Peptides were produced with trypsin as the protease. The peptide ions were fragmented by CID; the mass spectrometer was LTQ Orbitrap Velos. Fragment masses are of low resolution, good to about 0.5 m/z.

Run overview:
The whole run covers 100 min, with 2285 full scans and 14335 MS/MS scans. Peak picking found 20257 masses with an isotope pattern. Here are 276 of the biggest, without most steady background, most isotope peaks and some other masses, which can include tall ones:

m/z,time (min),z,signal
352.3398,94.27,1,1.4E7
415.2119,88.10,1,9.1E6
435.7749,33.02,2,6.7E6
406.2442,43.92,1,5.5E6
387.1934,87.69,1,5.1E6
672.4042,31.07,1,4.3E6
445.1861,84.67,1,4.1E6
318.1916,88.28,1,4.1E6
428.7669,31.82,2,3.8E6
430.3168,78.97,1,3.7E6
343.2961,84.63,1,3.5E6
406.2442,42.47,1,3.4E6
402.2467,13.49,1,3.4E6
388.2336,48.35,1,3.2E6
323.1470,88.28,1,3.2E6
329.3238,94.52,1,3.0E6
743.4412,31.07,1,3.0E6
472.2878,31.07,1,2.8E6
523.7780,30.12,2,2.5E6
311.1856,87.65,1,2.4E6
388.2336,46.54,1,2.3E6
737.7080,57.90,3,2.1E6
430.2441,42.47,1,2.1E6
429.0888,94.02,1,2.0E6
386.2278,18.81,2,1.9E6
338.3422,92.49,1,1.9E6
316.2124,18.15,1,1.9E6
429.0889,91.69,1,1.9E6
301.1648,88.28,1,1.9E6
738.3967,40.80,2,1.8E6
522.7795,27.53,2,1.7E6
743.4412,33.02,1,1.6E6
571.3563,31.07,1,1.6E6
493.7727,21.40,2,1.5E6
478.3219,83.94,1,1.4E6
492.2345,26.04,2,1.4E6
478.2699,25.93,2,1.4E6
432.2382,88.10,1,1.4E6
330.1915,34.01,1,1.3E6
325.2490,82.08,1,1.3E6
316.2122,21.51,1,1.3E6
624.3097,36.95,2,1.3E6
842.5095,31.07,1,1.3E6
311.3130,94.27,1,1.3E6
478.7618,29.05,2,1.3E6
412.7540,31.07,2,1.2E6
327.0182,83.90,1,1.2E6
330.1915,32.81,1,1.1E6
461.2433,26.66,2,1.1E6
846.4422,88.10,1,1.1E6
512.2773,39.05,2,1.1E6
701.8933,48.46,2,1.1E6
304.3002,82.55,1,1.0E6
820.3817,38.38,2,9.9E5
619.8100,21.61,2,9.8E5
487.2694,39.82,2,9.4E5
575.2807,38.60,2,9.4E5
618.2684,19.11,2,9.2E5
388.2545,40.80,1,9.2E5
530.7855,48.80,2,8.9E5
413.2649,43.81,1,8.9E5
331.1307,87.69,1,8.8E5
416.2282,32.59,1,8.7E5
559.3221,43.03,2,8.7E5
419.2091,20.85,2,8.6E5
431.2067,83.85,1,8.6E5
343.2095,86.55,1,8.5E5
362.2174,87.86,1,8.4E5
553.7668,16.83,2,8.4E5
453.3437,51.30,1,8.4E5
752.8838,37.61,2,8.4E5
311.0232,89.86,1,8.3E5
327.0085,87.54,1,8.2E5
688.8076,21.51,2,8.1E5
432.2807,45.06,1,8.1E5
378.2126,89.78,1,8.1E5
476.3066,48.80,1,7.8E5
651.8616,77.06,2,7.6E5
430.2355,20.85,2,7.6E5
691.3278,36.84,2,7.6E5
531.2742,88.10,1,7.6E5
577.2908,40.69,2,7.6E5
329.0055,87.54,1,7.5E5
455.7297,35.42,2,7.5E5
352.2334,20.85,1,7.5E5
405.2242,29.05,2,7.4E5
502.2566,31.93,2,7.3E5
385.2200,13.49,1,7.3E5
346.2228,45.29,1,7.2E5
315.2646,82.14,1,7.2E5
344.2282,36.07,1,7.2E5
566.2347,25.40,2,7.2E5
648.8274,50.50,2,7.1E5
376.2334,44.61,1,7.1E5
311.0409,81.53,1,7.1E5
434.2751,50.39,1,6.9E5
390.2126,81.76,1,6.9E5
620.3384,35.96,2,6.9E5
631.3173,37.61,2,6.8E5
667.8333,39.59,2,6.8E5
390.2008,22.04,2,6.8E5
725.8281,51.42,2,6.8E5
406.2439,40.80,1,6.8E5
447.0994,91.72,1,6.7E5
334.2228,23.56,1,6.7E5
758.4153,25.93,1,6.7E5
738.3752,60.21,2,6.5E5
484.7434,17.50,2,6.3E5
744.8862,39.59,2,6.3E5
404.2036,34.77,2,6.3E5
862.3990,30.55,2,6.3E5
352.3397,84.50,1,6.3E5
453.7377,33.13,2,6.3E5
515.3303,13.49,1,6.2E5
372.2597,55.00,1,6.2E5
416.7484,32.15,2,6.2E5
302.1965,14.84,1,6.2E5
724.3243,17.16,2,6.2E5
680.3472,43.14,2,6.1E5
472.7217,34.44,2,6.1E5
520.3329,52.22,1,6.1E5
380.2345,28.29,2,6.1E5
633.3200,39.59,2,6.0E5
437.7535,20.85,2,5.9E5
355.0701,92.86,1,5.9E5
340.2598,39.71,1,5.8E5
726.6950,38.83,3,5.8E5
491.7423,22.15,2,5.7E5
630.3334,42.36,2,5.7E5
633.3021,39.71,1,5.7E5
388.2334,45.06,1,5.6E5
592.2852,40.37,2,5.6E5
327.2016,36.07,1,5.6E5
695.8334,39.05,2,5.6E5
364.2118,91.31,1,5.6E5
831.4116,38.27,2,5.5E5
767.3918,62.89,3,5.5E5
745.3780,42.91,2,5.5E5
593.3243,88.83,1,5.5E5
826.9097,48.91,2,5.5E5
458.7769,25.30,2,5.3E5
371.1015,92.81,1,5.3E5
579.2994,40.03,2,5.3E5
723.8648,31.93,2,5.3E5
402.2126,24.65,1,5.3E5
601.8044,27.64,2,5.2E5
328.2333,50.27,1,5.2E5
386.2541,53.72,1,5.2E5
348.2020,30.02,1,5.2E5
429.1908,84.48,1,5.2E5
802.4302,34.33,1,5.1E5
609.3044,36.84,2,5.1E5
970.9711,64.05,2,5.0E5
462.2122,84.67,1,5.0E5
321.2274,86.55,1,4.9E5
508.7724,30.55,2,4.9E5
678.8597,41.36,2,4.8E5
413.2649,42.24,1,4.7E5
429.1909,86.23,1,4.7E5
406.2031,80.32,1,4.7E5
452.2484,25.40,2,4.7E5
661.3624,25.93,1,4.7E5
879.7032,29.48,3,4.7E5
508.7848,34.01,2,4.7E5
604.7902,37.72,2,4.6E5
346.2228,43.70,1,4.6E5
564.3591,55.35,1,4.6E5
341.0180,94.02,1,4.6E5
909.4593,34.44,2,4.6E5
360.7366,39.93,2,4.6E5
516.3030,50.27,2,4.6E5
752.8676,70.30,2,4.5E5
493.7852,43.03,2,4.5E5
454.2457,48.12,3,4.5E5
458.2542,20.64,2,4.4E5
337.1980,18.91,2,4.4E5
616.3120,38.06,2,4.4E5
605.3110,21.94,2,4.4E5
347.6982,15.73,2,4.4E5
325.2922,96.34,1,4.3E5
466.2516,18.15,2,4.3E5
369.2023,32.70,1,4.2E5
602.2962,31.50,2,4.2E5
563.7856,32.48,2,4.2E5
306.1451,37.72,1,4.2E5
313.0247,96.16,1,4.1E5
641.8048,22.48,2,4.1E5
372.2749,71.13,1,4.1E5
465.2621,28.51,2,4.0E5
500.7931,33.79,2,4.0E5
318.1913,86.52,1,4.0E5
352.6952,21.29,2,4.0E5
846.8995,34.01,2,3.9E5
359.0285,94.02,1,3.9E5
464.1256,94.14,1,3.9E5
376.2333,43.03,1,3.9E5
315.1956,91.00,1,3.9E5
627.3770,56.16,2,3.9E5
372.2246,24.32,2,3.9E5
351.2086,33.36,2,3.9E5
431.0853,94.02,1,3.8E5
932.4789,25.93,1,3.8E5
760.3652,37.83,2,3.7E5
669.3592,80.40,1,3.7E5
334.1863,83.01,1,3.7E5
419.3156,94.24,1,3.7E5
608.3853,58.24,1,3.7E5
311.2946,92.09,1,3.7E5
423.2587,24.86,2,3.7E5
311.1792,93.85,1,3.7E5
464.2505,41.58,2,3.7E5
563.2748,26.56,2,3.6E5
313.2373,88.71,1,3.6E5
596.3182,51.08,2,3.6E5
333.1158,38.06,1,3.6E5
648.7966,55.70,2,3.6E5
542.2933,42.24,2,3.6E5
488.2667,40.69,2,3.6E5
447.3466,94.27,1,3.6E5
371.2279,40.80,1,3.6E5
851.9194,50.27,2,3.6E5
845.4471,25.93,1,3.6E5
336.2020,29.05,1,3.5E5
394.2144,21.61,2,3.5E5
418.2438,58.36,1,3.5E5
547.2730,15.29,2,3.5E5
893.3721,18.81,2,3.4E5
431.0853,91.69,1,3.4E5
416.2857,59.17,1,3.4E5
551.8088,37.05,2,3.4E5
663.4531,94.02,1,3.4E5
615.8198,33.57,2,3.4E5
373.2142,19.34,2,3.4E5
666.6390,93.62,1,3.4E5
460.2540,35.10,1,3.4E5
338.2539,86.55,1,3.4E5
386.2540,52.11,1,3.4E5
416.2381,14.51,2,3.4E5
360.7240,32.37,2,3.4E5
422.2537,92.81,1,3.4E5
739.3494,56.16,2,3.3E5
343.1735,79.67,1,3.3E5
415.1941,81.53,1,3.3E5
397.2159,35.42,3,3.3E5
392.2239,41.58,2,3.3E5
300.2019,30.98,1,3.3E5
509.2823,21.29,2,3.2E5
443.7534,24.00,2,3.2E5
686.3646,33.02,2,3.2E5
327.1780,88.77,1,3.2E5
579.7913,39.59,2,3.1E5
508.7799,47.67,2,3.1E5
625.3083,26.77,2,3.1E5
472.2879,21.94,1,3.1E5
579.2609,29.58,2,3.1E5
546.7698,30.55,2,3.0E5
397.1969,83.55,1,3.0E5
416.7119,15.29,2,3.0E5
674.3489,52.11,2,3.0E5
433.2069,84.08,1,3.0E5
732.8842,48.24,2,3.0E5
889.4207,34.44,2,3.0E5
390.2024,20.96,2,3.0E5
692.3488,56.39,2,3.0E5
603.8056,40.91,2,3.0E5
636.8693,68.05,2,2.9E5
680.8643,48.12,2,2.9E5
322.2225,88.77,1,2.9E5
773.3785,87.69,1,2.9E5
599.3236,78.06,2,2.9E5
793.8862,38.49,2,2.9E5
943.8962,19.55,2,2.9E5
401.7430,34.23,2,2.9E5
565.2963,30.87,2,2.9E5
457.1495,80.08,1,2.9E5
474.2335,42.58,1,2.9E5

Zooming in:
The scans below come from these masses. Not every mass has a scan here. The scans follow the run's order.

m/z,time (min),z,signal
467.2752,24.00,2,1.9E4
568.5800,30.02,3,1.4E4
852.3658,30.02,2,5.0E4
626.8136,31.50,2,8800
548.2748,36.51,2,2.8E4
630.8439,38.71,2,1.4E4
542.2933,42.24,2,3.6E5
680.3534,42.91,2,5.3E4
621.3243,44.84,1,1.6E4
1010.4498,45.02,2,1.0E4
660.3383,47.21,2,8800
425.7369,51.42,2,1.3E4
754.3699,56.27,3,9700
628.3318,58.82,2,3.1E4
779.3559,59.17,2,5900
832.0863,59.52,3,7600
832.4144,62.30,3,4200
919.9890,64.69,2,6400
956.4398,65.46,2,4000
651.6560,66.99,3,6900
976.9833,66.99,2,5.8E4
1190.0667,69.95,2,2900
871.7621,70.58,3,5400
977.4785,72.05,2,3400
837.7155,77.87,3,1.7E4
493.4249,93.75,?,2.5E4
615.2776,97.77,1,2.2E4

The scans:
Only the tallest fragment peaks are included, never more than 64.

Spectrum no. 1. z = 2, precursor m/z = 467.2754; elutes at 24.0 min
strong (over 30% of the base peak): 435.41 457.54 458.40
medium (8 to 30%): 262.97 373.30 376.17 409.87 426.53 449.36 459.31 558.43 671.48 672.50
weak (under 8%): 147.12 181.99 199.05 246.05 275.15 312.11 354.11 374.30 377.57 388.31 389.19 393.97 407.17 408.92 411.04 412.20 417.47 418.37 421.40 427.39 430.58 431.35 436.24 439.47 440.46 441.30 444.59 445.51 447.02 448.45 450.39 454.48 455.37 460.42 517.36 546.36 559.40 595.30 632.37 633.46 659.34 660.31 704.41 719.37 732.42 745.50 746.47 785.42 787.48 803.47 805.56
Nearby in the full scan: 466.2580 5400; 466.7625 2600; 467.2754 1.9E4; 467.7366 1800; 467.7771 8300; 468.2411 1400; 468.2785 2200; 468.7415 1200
Identified fragments:
147.12 y1 +K
275.15 y2 +K
388.31 y3 +L
459.31 y4 +A
558.43 y5 +V
671.48 y6 +I
409.87 y7 2+ +M[+15.9949]
262.97 b2 +DM[+15.9949]
376.17 b3 +I
546.36 b5 +VA
659.34 b6 +L
787.48 b7 +K
458.40 prec-H2O 2+
460.42 y4 iso1
559.40 y5 iso1
660.31 b6 iso1
672.50 y6 iso1
Candidate peptides: {"DM[+15.9949]IVALKK": 0.99}

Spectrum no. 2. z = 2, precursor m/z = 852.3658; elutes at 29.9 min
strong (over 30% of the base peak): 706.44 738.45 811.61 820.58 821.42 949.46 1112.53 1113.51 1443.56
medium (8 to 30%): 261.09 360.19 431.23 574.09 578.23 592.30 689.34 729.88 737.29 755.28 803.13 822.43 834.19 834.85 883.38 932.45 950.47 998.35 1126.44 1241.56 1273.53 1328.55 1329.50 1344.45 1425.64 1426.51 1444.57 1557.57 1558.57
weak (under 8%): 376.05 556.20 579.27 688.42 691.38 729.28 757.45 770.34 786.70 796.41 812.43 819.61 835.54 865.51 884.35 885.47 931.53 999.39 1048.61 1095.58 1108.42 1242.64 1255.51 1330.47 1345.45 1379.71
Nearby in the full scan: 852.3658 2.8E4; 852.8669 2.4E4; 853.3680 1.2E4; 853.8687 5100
Identified fragments:
261.09 y2 +NK
360.19 y3 +V
431.23 y4 +A
578.23 y5 +M[+15.9949]
706.44 y6 +Q
821.42 y7 +D
949.46 y8 +Q
1112.53 y9 +Y
1241.56 y10 +E
1328.55 y11 +S
738.45 y12 2+ +M[+15.9949]
376.05 b3 +LDM[+15.9949]
592.30 b5 +SE
755.28 b6 +Y
883.38 b7 +Q
998.35 b8 +D
1126.44 b9 +Q
1273.53 b10 +M[+15.9949]
1344.45 b11 +A
1443.56 b12 +V
1557.57 b13 +N
688.42 y6-H2O
689.34 y6-NH3
931.53 y8-H2O
932.45 y8-NH3
1095.58 y9-NH3
729.28 y12-H2O 2+
574.09 b5-H2O
737.29 b6-H2O
1108.42 b9-H2O
1255.51 b10-H2O
1425.64 b12-H2O
579.27 y5 iso1
822.43 y7 iso1
884.35 b7 iso1
950.47 y8 iso1
999.39 b8 iso1
1113.51 y9 iso1
1242.64 y10 iso1
1329.50 y11 iso1
1345.45 b11 iso1
1444.57 b12 iso1
1558.57 b13 iso1
Candidate peptides: {"LDM[+15.9949]SEYQDQM[+15.9949]AVNK": 0.99}

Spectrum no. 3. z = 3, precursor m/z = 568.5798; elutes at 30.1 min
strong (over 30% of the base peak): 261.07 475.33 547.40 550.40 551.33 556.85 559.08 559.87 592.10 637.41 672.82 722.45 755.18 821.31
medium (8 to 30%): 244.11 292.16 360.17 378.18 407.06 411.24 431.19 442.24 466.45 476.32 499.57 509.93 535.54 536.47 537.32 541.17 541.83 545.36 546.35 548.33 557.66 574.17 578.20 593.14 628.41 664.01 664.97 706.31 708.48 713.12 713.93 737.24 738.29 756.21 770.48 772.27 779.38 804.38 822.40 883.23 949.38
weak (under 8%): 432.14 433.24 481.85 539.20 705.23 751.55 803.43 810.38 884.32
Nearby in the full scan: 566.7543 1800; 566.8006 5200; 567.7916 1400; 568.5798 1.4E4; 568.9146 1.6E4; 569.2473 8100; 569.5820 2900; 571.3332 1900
Same neutral mass as scan 2, in a different charge state and at about the same time. The peaks in common include that scan's y2, y3, y4, y5, y6, y7, y8 and y12 2+.
Identified fragments:
261.07 y2 +NK
360.17 y3 +V
431.19 y4 +A
578.20 y5 +M[+15.9949]
706.31 y6 +Q
821.31 y7 +D
411.24 y7 2+
949.38 y8 +Q
475.33 y8 2+
556.85 y9 2+ +Y
738.29 y12 2+ +M[+15.9949]SE
592.10 b5
755.18 b6 +Y
883.23 b7 +Q
442.24 b7 2+
499.57 b8 2+ +D
637.41 b10 2+ +QM[+15.9949]
672.82 b11 2+ +A
722.45 b12 2+ +V
779.38 b13 2+ +N
803.43 y7-H2O
574.17 b5-H2O
737.24 b6-H2O
432.14 y4 iso1
593.14 b5 iso1
756.21 b6 iso1
822.40 y7 iso1
884.32 b7 iso1
Candidate peptides: {"LDM[+15.9949]SEYQDQM[+15.9949]AVNK": 0.99}

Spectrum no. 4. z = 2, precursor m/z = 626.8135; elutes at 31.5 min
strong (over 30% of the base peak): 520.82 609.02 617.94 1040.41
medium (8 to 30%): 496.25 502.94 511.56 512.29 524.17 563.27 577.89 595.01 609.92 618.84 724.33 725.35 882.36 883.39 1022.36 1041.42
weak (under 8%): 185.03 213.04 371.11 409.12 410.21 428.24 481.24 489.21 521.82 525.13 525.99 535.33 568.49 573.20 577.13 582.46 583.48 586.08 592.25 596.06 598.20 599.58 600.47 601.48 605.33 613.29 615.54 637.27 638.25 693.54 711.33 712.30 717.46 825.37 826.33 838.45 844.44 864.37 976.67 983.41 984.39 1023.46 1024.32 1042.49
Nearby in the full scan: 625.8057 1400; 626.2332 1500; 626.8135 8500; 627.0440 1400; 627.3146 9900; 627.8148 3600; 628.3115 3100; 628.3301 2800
Identified fragments:
409.12 y3 +SM[+15.9949]R
524.17 y4 +D
637.27 y5 +L
724.33 y6 +S
825.37 y7 +T
882.36 y8 +G
983.41 y9 +T
1040.41 y10 +G
520.82 y10 2+
213.04 b2 +VI
371.11 b4 +GT
428.24 b5 +G
844.44 b9
864.37 y8-H2O
1022.36 y10-H2O
598.20 b7-H2O
711.33 b8-H2O
826.33 b9-H2O
617.94 prec-H2O 2+
525.13 y4 iso1
638.25 y5 iso1
712.30 b8-H2O iso1
883.39 y8 iso1
984.39 y9 iso1
1041.42 y10 iso1
Candidate peptides: {"VIGTGTSLDSM[+15.9949]R": 0.99}

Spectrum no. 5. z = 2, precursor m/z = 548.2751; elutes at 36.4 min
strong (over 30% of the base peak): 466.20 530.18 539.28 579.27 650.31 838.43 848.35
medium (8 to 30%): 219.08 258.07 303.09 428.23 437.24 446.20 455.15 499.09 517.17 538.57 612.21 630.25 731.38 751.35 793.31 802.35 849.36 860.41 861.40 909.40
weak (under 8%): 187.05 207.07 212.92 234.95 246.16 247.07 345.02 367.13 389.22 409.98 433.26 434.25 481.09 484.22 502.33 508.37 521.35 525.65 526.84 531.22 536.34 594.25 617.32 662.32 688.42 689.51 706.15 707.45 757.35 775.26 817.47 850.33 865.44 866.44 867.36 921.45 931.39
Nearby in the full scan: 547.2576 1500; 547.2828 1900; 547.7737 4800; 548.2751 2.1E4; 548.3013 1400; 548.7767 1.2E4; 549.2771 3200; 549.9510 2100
Identified fragments:
246.16 y2 +AR
303.09 y3 +G
466.20 y4 +Y
579.27 y5 +I
650.31 y6 +A
751.35 y7 +T
838.43 y8 +S
909.40 y9 +A
455.15 y9 2+
187.05 b2 +DA
258.07 b3 +A
345.02 b4 +S
446.20 b5 +T
517.17 b6 +A
630.25 b7 +I
793.31 b8 +Y
850.33 b9 +G
921.45 b10 +A
499.09 b6-H2O
612.21 b7-H2O
775.26 b8-H2O
539.28 prec-H2O 2+
Candidate peptides: {"DAASTAIYGAR": 0.99}

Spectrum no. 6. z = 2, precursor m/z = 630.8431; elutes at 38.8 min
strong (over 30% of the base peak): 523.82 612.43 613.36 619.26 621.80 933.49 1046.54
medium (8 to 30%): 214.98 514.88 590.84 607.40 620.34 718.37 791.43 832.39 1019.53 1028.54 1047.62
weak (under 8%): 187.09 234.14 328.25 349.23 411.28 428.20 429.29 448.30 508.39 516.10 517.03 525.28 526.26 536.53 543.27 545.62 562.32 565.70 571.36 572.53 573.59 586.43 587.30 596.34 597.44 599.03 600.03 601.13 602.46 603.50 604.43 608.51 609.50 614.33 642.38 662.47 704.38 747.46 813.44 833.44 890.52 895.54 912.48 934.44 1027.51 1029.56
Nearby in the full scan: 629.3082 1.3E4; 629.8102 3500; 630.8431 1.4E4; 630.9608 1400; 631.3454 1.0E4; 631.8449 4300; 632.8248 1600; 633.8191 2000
Identified fragments:
234.14 y2 +SK
349.23 y3 +D
448.30 y4 +V
562.32 y5 +N
619.26 y6 +G
718.37 y7 +V
832.39 y8 +N
933.49 y9 +T
1046.54 y10 +L
523.82 y10 2+
214.98 b2 +TI
328.25 b3 +L
429.29 b4 +T
543.27 b5 +N
642.38 b6 +V
813.44 b8 +GN
912.48 b9 +V
1027.51 b10 +D
1028.54 y10-H2O
514.88 y10-H2O 2+
411.28 b4-H2O
525.28 b5-H2O
526.26 b5-NH3
895.54 b9-NH3
187.09 a2
621.80 prec-H2O 2+
620.34 y6 iso1
833.44 y8 iso1
934.44 y9 iso1
1047.62 y10 iso1
Candidate peptides: {"TILTNVGNVDSK": 0.99}

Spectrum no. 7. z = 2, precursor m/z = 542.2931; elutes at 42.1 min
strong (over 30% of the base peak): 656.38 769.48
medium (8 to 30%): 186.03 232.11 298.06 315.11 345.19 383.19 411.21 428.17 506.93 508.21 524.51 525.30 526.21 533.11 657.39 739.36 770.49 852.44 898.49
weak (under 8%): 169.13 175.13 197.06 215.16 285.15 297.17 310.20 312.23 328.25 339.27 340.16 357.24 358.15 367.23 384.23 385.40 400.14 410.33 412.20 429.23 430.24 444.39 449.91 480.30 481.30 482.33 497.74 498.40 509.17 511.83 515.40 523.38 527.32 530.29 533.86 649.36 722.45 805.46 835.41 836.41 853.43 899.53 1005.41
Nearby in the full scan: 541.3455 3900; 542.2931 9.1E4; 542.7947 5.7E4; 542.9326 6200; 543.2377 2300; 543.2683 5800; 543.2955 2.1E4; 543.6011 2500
Identified fragments:
175.13 y1 +R
232.11 y2 +G
345.19 y3 +I
444.39 y4 +V
656.38 y6 +DP
769.48 y7 +L
898.49 y8 +E
449.91 y8 2+
506.93 y9 2+ +N
186.03 b2 +AN
315.11 b3 +E
428.17 b4 +L
739.36 b7 +DPV
852.44 b8 +I
328.25 y3-NH3
523.38 y5-H2O
169.13 b2-NH3
298.06 b3-NH3
410.33 b4-H2O
411.21 b4-NH3
526.21 b5-NH3
835.41 b8-NH3
400.14 a4
533.11 prec-H2O 2+
412.20 b4-NH3 iso1
429.23 b4 iso1
527.32 b5-NH3 iso1
657.39 y6 iso1
770.49 y7 iso1
836.41 b8-NH3 iso1
853.43 b8 iso1
899.53 y8 iso1
Candidate peptides: {"ANELDPVIGR": 0.99}

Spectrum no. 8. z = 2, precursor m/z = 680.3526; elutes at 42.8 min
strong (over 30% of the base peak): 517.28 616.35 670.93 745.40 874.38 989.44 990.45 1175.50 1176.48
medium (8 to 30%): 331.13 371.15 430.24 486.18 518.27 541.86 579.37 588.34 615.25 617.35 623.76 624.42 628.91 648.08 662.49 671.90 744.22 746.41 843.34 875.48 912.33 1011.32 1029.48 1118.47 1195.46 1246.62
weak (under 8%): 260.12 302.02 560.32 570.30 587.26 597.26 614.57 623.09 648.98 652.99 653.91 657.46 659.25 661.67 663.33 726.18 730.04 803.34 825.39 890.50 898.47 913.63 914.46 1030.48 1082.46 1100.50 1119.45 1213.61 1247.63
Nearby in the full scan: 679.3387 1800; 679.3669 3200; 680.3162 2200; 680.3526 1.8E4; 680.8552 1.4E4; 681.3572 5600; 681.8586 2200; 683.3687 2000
Identified fragments:
260.12 y2 +IK
331.13 y3 +A
430.24 y4 +V
517.28 y5 +S
616.35 y6 +V
745.40 y7 +E
874.38 y8 +E
989.44 y9 +D
1118.47 y10 +E
1175.50 y11 +G
588.34 y11 2+
1246.62 y12 +A
623.76 y12 2+
371.15 b4
486.18 b5 +D
615.25 b6 +E
744.22 b7 +E
843.34 b8 +V
1029.48 b10 +SV
1213.61 b12 +AI
579.37 y11-H2O 2+
597.26 b6-H2O
726.18 b7-H2O
825.39 b8-H2O
912.33 b9-H2O
1011.32 b10-H2O
1082.46 b11-H2O
1195.46 b12-H2O
587.26 a6
670.93 prec-H2O 2+
518.27 y5 iso1
617.35 y6 iso1
746.41 y7 iso1
875.48 y8 iso1
990.45 y9 iso1
1030.48 b10 iso1
1119.45 y10 iso1
1176.48 y11 iso1
1247.63 y12 iso1
Candidate peptides: {"LAGEDEEVSVAIK": 0.99}

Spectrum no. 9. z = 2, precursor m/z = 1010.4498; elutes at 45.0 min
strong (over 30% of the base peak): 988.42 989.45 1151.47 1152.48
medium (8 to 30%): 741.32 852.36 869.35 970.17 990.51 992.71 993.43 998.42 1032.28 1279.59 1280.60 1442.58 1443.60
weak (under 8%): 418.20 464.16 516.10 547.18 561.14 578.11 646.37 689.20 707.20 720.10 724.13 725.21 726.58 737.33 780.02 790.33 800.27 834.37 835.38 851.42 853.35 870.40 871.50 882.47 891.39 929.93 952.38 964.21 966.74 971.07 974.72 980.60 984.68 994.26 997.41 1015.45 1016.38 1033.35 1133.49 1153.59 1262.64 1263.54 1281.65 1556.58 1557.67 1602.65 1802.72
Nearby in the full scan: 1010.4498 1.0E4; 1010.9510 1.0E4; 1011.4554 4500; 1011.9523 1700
Identified fragments:
418.20 y4
547.18 y5 +E
646.37 y6 +V
790.33 y8 +GS
891.39 y9 +T
988.42 y10 +P
1151.47 y11 +Y
1279.59 y12 +Q
1442.58 y13 +Y
1556.58 y14 +N
871.50 y16 2+ +NA
464.16 b4
578.11 b5 +N
741.32 b6 +Y
869.35 b7 +Q
1032.28 b8 +Y
1602.65 b14
1802.72 b16 +AE
1133.49 y11-H2O
561.14 b5-NH3
724.13 b6-NH3
852.36 b7-NH3
1015.45 b8-NH3
725.21 b6-NH3 iso1
853.35 b7-NH3 iso1
870.40 b7 iso1
989.45 y10 iso1
1016.38 b8-NH3 iso1
1033.35 b8 iso1
1152.48 y11 iso1
1280.60 y12 iso1
1443.60 y13 iso1
1557.67 y14 iso1
Candidate peptides: {"DYNANYQYPTGSVEAEAK": 0.99}

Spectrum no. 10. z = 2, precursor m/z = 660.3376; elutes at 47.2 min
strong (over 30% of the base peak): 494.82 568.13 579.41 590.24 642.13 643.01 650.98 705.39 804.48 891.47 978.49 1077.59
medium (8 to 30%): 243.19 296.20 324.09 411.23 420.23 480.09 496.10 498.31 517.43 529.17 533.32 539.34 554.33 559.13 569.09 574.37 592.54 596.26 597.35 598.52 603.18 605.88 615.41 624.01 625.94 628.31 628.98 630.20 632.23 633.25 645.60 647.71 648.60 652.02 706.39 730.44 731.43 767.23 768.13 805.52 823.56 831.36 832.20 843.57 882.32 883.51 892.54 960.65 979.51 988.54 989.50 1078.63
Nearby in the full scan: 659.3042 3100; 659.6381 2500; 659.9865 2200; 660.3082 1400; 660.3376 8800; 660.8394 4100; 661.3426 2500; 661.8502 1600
Identified fragments:
420.23 y4
533.32 y5 +L
590.24 y6 +G
705.39 y7 +N[+0.9840]
804.48 y8 +V
891.47 y9 +S
978.49 y10 +S
1077.59 y11 +V
539.34 y11 2+
243.19 b2 +EL
615.41 b6
730.44 b7 +N[+0.9840]
411.23 b4-H2O
498.31 b5-H2O
597.35 b6-H2O
650.98 prec-H2O 2+
706.39 y7 iso1
805.52 y8 iso1
892.54 y9 iso1
979.51 y10 iso1
1078.63 y11 iso1
Candidate peptides: {"ELVSSVN[+0.9840]GLDASK": 0.99}

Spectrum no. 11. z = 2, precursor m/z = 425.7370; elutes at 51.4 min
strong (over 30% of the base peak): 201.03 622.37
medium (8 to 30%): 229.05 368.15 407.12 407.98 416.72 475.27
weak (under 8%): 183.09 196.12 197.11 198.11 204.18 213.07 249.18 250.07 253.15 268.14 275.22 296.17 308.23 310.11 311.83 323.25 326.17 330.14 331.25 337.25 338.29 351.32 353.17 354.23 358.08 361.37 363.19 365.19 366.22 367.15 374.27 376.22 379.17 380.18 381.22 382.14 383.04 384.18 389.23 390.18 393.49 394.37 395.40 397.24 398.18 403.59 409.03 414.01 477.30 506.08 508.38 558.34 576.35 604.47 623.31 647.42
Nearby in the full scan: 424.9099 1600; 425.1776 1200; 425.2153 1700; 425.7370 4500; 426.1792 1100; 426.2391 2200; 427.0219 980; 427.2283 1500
Identified fragments:
275.22 y3 +AGK
374.27 y4 +V
475.27 y5 +T
622.37 y6 +F
368.15 y7 2+ +L
229.05 b2 +DL
376.22 b3 +F
477.30 b4 +T
576.35 b5 +V
558.34 b5-H2O
201.03 a2
416.72 prec-H2O 2+
623.31 y6 iso1
Candidate peptides: {"DLFTVAGK": 0.99}

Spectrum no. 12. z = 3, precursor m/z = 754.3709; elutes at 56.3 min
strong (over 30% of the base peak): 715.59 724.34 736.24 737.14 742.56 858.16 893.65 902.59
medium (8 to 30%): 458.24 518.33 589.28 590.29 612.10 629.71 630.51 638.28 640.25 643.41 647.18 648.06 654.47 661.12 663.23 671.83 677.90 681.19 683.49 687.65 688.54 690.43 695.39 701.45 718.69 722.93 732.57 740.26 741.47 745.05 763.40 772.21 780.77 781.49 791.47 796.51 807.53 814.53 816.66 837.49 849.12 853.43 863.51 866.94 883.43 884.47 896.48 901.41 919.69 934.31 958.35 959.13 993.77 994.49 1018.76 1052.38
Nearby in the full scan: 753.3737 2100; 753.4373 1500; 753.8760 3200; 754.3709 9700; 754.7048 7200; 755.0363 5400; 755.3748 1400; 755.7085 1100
Identified fragments:
518.33 y5
589.28 y6 +A
690.43 y7 +T
791.47 y8 +T
681.19 y14 2+
724.34 y15 2+ +S
816.66 y17 2+ +AI
866.94 y18 2+ +T
902.59 y19 2+ +A
458.24 b5
701.45 b8 +ATA
814.53 b9 +I
736.24 b16 2+
715.59 y15-H2O 2+
858.16 y18-H2O 2+
893.65 y19-H2O 2+
796.51 b9-H2O
Candidate peptides: {"AATDVATAISNAANAQTTADGAQK": 0.90}

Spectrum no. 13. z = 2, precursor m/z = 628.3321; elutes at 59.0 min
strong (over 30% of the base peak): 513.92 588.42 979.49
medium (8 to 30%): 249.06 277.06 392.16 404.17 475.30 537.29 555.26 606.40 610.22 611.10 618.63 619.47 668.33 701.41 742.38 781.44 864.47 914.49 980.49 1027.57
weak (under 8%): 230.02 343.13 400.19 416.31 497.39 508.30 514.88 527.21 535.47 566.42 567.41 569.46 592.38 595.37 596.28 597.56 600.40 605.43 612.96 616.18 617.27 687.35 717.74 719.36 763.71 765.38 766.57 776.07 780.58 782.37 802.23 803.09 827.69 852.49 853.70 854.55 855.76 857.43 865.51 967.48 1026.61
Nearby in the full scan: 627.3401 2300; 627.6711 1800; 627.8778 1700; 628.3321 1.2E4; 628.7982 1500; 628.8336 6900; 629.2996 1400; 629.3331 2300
Identified fragments:
404.17 y3 +QEK
475.30 y4 +A
588.42 y5 +I
701.41 y6 +I
864.47 y7 +Y
497.39 y8 2+ +E
392.16 b3 +YVE
555.26 b4 +Y
668.33 b5 +I
781.44 b6 +I
852.49 b7 +A
537.29 b4-H2O
527.21 a4
619.47 prec-H2O 2+
782.37 b6 iso1
865.51 y7 iso1
Candidate peptides: {"YVEYIIAQEK": 0.99}

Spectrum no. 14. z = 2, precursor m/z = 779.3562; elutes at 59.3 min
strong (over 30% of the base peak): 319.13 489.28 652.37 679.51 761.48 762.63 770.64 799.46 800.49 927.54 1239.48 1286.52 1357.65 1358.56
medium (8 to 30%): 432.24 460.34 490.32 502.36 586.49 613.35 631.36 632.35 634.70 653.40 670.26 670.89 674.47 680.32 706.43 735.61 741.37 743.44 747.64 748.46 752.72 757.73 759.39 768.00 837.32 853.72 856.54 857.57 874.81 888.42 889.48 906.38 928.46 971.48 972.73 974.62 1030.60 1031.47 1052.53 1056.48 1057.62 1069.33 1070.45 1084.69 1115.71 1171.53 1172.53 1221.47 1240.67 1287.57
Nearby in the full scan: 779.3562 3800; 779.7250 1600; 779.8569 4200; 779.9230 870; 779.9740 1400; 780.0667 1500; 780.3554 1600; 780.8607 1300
Identified fragments:
319.13 y3 +GDK
432.24 y4 +L
489.28 y5 +G
652.37 y6 +Y
799.46 y7 +F
927.54 y8 +Q
1056.48 y9 +E
1171.53 y10 +D
586.49 y10 2+
1286.52 y11 +D
1357.65 y12 +A
679.51 y12 2+
502.36 b5
631.36 b6 +E
759.39 b7 +Q
906.38 b8 +F
1069.33 b9 +Y
1239.48 b11 +GL
741.37 b7-H2O
888.42 b8-H2O
1221.47 b11-H2O
770.64 prec-H2O 2+
490.32 y5 iso1
653.40 y6 iso1
800.49 y7 iso1
928.46 y8 iso1
1057.62 y9 iso1
1240.67 b11 iso1
1287.57 y11 iso1
Candidate peptides: {"SLADDEQFYGLGDK": 0.99}

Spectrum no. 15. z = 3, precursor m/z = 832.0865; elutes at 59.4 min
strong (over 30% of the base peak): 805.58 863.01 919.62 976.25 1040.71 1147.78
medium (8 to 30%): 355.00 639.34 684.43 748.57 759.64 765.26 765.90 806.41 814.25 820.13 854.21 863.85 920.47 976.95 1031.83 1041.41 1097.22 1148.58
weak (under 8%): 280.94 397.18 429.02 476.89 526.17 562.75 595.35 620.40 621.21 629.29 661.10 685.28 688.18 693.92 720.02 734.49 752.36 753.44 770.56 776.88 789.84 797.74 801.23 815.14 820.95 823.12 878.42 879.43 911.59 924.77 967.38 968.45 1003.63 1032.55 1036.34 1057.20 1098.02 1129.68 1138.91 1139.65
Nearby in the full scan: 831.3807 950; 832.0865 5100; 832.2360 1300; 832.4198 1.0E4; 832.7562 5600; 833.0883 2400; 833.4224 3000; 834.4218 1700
Identified fragments:
595.35 y5
684.43 y13 2+
720.02 y14 2+ +A
748.57 y15 2+ +G
805.58 y16 2+ +N
863.01 y17 2+ +D
919.62 y18 2+ +L
976.25 y19 2+ +L
1040.71 y20 2+ +E
1097.22 y21 2+ +L
1147.78 y22 2+ +T
770.56 b7
397.18 b4-H2O
639.34 b6-H2O
752.36 b7-H2O
Candidate peptides: {"TVTLELLDNGAGADATKNDGIYSR": 0.99}

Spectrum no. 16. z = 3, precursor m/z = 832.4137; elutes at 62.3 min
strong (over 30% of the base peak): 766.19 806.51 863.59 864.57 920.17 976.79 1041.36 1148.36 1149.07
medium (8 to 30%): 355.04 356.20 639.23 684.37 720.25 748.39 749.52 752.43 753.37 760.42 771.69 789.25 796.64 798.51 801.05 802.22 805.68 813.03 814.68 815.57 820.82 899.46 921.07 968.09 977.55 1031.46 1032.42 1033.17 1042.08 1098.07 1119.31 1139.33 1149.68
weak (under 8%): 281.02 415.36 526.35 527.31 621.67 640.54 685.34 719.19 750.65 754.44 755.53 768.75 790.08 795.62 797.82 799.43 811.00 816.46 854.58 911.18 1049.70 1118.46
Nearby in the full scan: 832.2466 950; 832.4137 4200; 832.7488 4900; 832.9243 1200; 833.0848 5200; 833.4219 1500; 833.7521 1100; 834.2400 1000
Against scan 15, the neutral mass is about 0.98 Da heavier. Recurring here: scan 15's y13 2+, y14 2+, y15 2+ and y16 2+.
Identified fragments:
684.37 y13 2+
720.25 y14 2+ +A
748.39 y15 2+ +G
805.68 y16 2+ +N[+0.9840]
863.59 y17 2+ +D
920.17 y18 2+ +L
976.79 y19 2+ +L
1041.36 y20 2+ +E
1148.36 y22 2+ +TL
766.19 y22 3+
415.36 b4
854.58 y17-H2O 2+
526.35 b5-H2O
752.43 b7-H2O
Candidate peptides: {"TVTLELLDN[+0.9840]GAGADATKNDGIYSR": 0.85, "something else": 0.15}

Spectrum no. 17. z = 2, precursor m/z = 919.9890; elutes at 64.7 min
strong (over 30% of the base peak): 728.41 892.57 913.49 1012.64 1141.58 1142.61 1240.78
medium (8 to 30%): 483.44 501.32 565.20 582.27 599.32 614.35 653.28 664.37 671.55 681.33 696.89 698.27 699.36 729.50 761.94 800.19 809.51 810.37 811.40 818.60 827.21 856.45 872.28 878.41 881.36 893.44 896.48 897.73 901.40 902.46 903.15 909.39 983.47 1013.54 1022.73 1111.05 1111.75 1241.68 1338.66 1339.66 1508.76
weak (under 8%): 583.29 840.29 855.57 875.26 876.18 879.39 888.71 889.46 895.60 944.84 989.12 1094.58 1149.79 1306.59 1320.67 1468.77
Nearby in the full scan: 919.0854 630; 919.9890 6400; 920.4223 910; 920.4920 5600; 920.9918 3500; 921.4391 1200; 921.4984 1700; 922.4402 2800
Identified fragments:
501.32 y5
614.35 y6 +I
671.55 y7 +G
728.41 y8 +G
856.45 y9 +Q
913.49 y10 +G
1012.64 y11 +V
1141.58 y12 +E
1240.78 y13 +V
599.32 b6
698.27 b7 +V
983.47 b10 +EVG
1338.66 b14
1508.76 b16 +GL
483.44 y5-H2O
653.28 y7-H2O
895.60 y10-H2O
896.48 y10-NH3
582.27 b6-NH3
681.33 b7-NH3
809.51 b8-H2O
909.39 b9-NH3
1094.58 b11-NH3
1320.67 b14-H2O
827.21 b8 or y17 2+
583.29 b6-NH3 iso1
729.50 y8 iso1
1013.54 y11 iso1
1142.61 y12 iso1
1241.68 y13 iso1
Candidate peptides: {"DAANNLVEVGQGGIGLGVR": 0.60, "DAANNLVEVGQGGLGLGVR": 0.40}

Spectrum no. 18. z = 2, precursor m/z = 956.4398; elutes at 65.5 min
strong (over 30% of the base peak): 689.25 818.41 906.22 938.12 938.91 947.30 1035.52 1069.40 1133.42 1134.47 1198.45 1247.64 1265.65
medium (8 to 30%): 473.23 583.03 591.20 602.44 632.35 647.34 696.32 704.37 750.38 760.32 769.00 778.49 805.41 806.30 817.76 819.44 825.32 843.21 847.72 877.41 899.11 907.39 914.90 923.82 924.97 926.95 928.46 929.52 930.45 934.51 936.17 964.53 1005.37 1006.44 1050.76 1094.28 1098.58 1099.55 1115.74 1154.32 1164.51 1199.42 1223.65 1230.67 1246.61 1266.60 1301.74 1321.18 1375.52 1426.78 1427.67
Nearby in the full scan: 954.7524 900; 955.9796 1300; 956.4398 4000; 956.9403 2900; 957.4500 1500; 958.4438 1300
Identified fragments:
473.23 y4
602.44 y5 +E
689.25 y6 +S
818.41 y7 +E
1133.42 y9 +WE
1246.61 y10 +I
1375.52 y11 +E
817.76 y14 2+ +GSD
778.49 b7
964.53 b8 +W
760.32 b7-H2O
750.38 a7
819.44 y7 iso1
1134.47 y9 iso1
Candidate peptides: {"YIGSDEIWEESENAIR at M+1": 0.99}

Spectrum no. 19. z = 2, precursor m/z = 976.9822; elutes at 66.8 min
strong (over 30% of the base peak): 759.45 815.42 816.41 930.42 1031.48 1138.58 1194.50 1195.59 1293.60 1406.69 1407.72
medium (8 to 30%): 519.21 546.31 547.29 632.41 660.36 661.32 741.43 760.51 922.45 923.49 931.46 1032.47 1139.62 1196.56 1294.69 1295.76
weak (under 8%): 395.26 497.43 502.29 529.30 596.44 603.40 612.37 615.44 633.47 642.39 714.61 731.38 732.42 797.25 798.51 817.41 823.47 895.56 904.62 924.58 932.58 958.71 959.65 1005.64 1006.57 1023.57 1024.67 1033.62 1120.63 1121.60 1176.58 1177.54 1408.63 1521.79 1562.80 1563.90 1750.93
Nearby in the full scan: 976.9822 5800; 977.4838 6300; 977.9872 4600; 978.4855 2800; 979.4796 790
Identified fragments:
546.31 y5
661.32 y6 +D
815.42 y8 +PG
930.42 y9 +D
1031.48 y10 +T
1194.50 y11 +Y
1293.60 y12 +V
1406.69 y13 +L
1562.80 y15 +GV
895.56 y18 2+ +GVA
547.29 b6
660.36 b7 +L
759.45 b8 +V
922.45 b9 +Y
1023.57 b10 +T
1138.58 b11 +D
798.51 y8-NH3
1176.58 y11-H2O
642.39 b7-H2O
741.43 b8-H2O
904.62 b9-H2O
1005.64 b10-H2O
1120.63 b11-H2O
519.21 a6
632.41 a7
731.38 a8
760.51 b8 iso1
816.41 y8 iso1
923.49 b9 iso1
931.46 y9 iso1
1024.67 b10 iso1
1032.47 y10 iso1
1139.62 b11 iso1
1195.59 y11 iso1
1294.69 y12 iso1
1563.90 y15 iso1
Candidate peptides: {"YGVAGVLVYTDPGDINDGK": 0.99}

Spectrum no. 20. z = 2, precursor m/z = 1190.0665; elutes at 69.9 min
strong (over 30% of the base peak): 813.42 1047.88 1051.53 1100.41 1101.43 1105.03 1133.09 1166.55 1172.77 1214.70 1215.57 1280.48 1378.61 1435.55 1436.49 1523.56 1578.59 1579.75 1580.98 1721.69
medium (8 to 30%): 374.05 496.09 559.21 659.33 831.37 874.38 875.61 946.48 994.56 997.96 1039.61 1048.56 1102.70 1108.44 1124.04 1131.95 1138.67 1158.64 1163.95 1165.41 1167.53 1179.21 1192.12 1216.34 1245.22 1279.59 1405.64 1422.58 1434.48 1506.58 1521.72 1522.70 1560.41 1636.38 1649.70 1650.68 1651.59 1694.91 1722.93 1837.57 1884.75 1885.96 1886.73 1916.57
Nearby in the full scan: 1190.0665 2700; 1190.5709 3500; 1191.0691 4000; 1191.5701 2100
Identified fragments:
559.21 y5
874.38 y7 +WE
1100.41 y9 +PE
1215.57 y10 +N[+0.9840]
1378.61 y11 +Y
1435.55 y12 +G
1522.70 y13 +S
1579.75 y14 +G
1650.68 y15 +A
1721.69 y16 +A
1884.75 y17 +Y
1047.88 y19 2+ +PI
1133.09 y21 2+ +GL
1279.59 b13
1124.04 y21-H2O 2+
1436.49 y12 iso1
1651.59 y15 iso1
Candidate peptides: {"NGLPIYAAGSGYN[+0.9840]PEWENQGIK": 0.60, "something else": 0.40}

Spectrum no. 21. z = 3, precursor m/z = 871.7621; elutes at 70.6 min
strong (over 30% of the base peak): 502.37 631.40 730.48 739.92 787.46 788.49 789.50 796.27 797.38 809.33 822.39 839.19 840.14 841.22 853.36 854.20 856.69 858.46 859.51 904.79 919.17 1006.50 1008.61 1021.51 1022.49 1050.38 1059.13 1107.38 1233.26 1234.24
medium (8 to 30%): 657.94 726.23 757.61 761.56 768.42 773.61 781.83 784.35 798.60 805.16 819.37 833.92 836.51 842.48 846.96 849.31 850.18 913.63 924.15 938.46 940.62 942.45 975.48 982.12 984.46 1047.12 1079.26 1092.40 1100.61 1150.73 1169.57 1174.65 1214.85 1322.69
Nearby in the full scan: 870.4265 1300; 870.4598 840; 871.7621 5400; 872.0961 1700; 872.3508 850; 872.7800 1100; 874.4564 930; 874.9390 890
Identified fragments:
502.37 y4
631.40 y5 +E
730.48 y6 +V
787.46 y7 +G
858.46 y8 +A
1021.51 y9 +Y
919.17 y16 2+
1050.38 y18 2+ +FD
1214.85 y21 2+ +ESL
833.92 y22 3+ +A
1092.40 b10
739.92 b13 2+ +EKE
796.27 b14 2+ +L
913.63 b16 2+ +YA
1169.57 b21 2+
1047.12 b19-H2O 2+
788.49 y7 iso1
859.51 y8 iso1
Candidate peptides: {"IAESLFDDNSEKELYAGVENLQK at M+1": 0.98}

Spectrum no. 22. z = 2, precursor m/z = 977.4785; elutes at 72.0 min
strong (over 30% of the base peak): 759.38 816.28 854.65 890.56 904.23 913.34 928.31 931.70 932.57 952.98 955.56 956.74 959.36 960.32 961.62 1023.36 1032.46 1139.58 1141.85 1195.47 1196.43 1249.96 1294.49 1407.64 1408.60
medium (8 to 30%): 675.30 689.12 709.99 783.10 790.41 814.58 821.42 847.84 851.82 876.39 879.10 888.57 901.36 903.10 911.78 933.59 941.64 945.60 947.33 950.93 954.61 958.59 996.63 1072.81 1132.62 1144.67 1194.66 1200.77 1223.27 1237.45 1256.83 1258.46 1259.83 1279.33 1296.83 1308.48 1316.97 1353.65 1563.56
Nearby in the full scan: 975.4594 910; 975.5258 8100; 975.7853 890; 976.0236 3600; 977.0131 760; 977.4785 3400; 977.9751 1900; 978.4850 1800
Identified fragments:
816.28 y8
1032.46 y10 +TD
1195.47 y11 +Y
1294.49 y12 +V
1407.64 y13 +L
1563.56 y15 +GV
759.38 b8
1023.36 b10 +YT
1196.43 y11 iso1
Candidate peptides: {"YGVAGVLVYTDPGDIN[+0.9840]DGK": 0.55, "something else": 0.45}

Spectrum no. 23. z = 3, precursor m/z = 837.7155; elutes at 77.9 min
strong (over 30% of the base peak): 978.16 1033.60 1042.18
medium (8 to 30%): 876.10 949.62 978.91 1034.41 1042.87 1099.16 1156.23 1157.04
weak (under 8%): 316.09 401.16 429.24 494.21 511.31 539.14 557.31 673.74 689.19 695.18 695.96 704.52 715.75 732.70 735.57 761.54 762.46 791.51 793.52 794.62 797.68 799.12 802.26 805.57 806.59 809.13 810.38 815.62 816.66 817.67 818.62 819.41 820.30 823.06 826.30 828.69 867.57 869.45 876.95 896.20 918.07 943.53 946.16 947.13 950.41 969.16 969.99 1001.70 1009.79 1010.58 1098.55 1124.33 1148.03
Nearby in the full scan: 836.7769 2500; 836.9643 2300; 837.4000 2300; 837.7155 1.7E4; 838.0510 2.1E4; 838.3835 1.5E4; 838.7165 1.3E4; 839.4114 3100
Identified fragments:
494.21 y4
818.62 y14 2+
876.10 y15 2+ +D
949.62 y16 2+ +F
978.16 y17 2+ +G
1042.18 y18 2+ +Q
1098.55 y19 2+ +I
1156.23 y20 2+ +D
316.09 b3 +AED
429.24 b4 +I
557.31 b5 +Q
539.14 b5-H2O
Candidate peptides: {"AEDIQGFDIDSSINHFLDEAM[+15.9949]K": 0.75, "AEDIQGFDIDSSINHFLDESMK": 0.10}

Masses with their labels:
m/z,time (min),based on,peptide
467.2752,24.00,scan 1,DM[+15.9949]IVALKK
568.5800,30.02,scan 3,LDM[+15.9949]SEYQDQM[+15.9949]AVNK
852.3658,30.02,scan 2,LDM[+15.9949]SEYQDQM[+15.9949]AVNK
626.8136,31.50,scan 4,VIGTGTSLDSM[+15.9949]R
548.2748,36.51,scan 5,DAASTAIYGAR
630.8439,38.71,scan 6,TILTNVGNVDSK
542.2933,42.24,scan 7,ANELDPVIGR
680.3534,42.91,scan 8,LAGEDEEVSVAIK
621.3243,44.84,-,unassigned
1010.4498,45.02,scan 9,DYNANYQYPTGSVEAEAK
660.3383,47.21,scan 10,ELVSSVN[+0.9840]GLDASK
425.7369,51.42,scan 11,DLFTVAGK
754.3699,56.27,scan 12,AATDVATAISNAANAQTTADGAQK
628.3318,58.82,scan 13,YVEYIIAQEK
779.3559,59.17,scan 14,SLADDEQFYGLGDK
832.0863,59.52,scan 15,TVTLELLDNGAGADATKNDGIYSR
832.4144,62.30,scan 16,TVTLELLDN[+0.9840]GAGADATKNDGIYSR
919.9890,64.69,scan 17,DAANNLVEVGQGGIGLGVR (I or L uncertain)
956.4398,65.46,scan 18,YIGSDEIWEESENAIR at M+1
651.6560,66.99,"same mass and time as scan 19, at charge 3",YGVAGVLVYTDPGDINDGK
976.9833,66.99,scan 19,YGVAGVLVYTDPGDINDGK
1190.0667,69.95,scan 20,NGLPIYAAGSGYN[+0.9840]PEWENQGIK (uncertain)
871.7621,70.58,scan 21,IAESLFDDNSEKELYAGVENLQK at M+1
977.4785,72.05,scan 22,YGVAGVLVYTDPGDIN[+0.9840]DGK (uncertain)
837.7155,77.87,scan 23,AEDIQGFDIDSSINHFLDEAM[+15.9949]K (uncertain)
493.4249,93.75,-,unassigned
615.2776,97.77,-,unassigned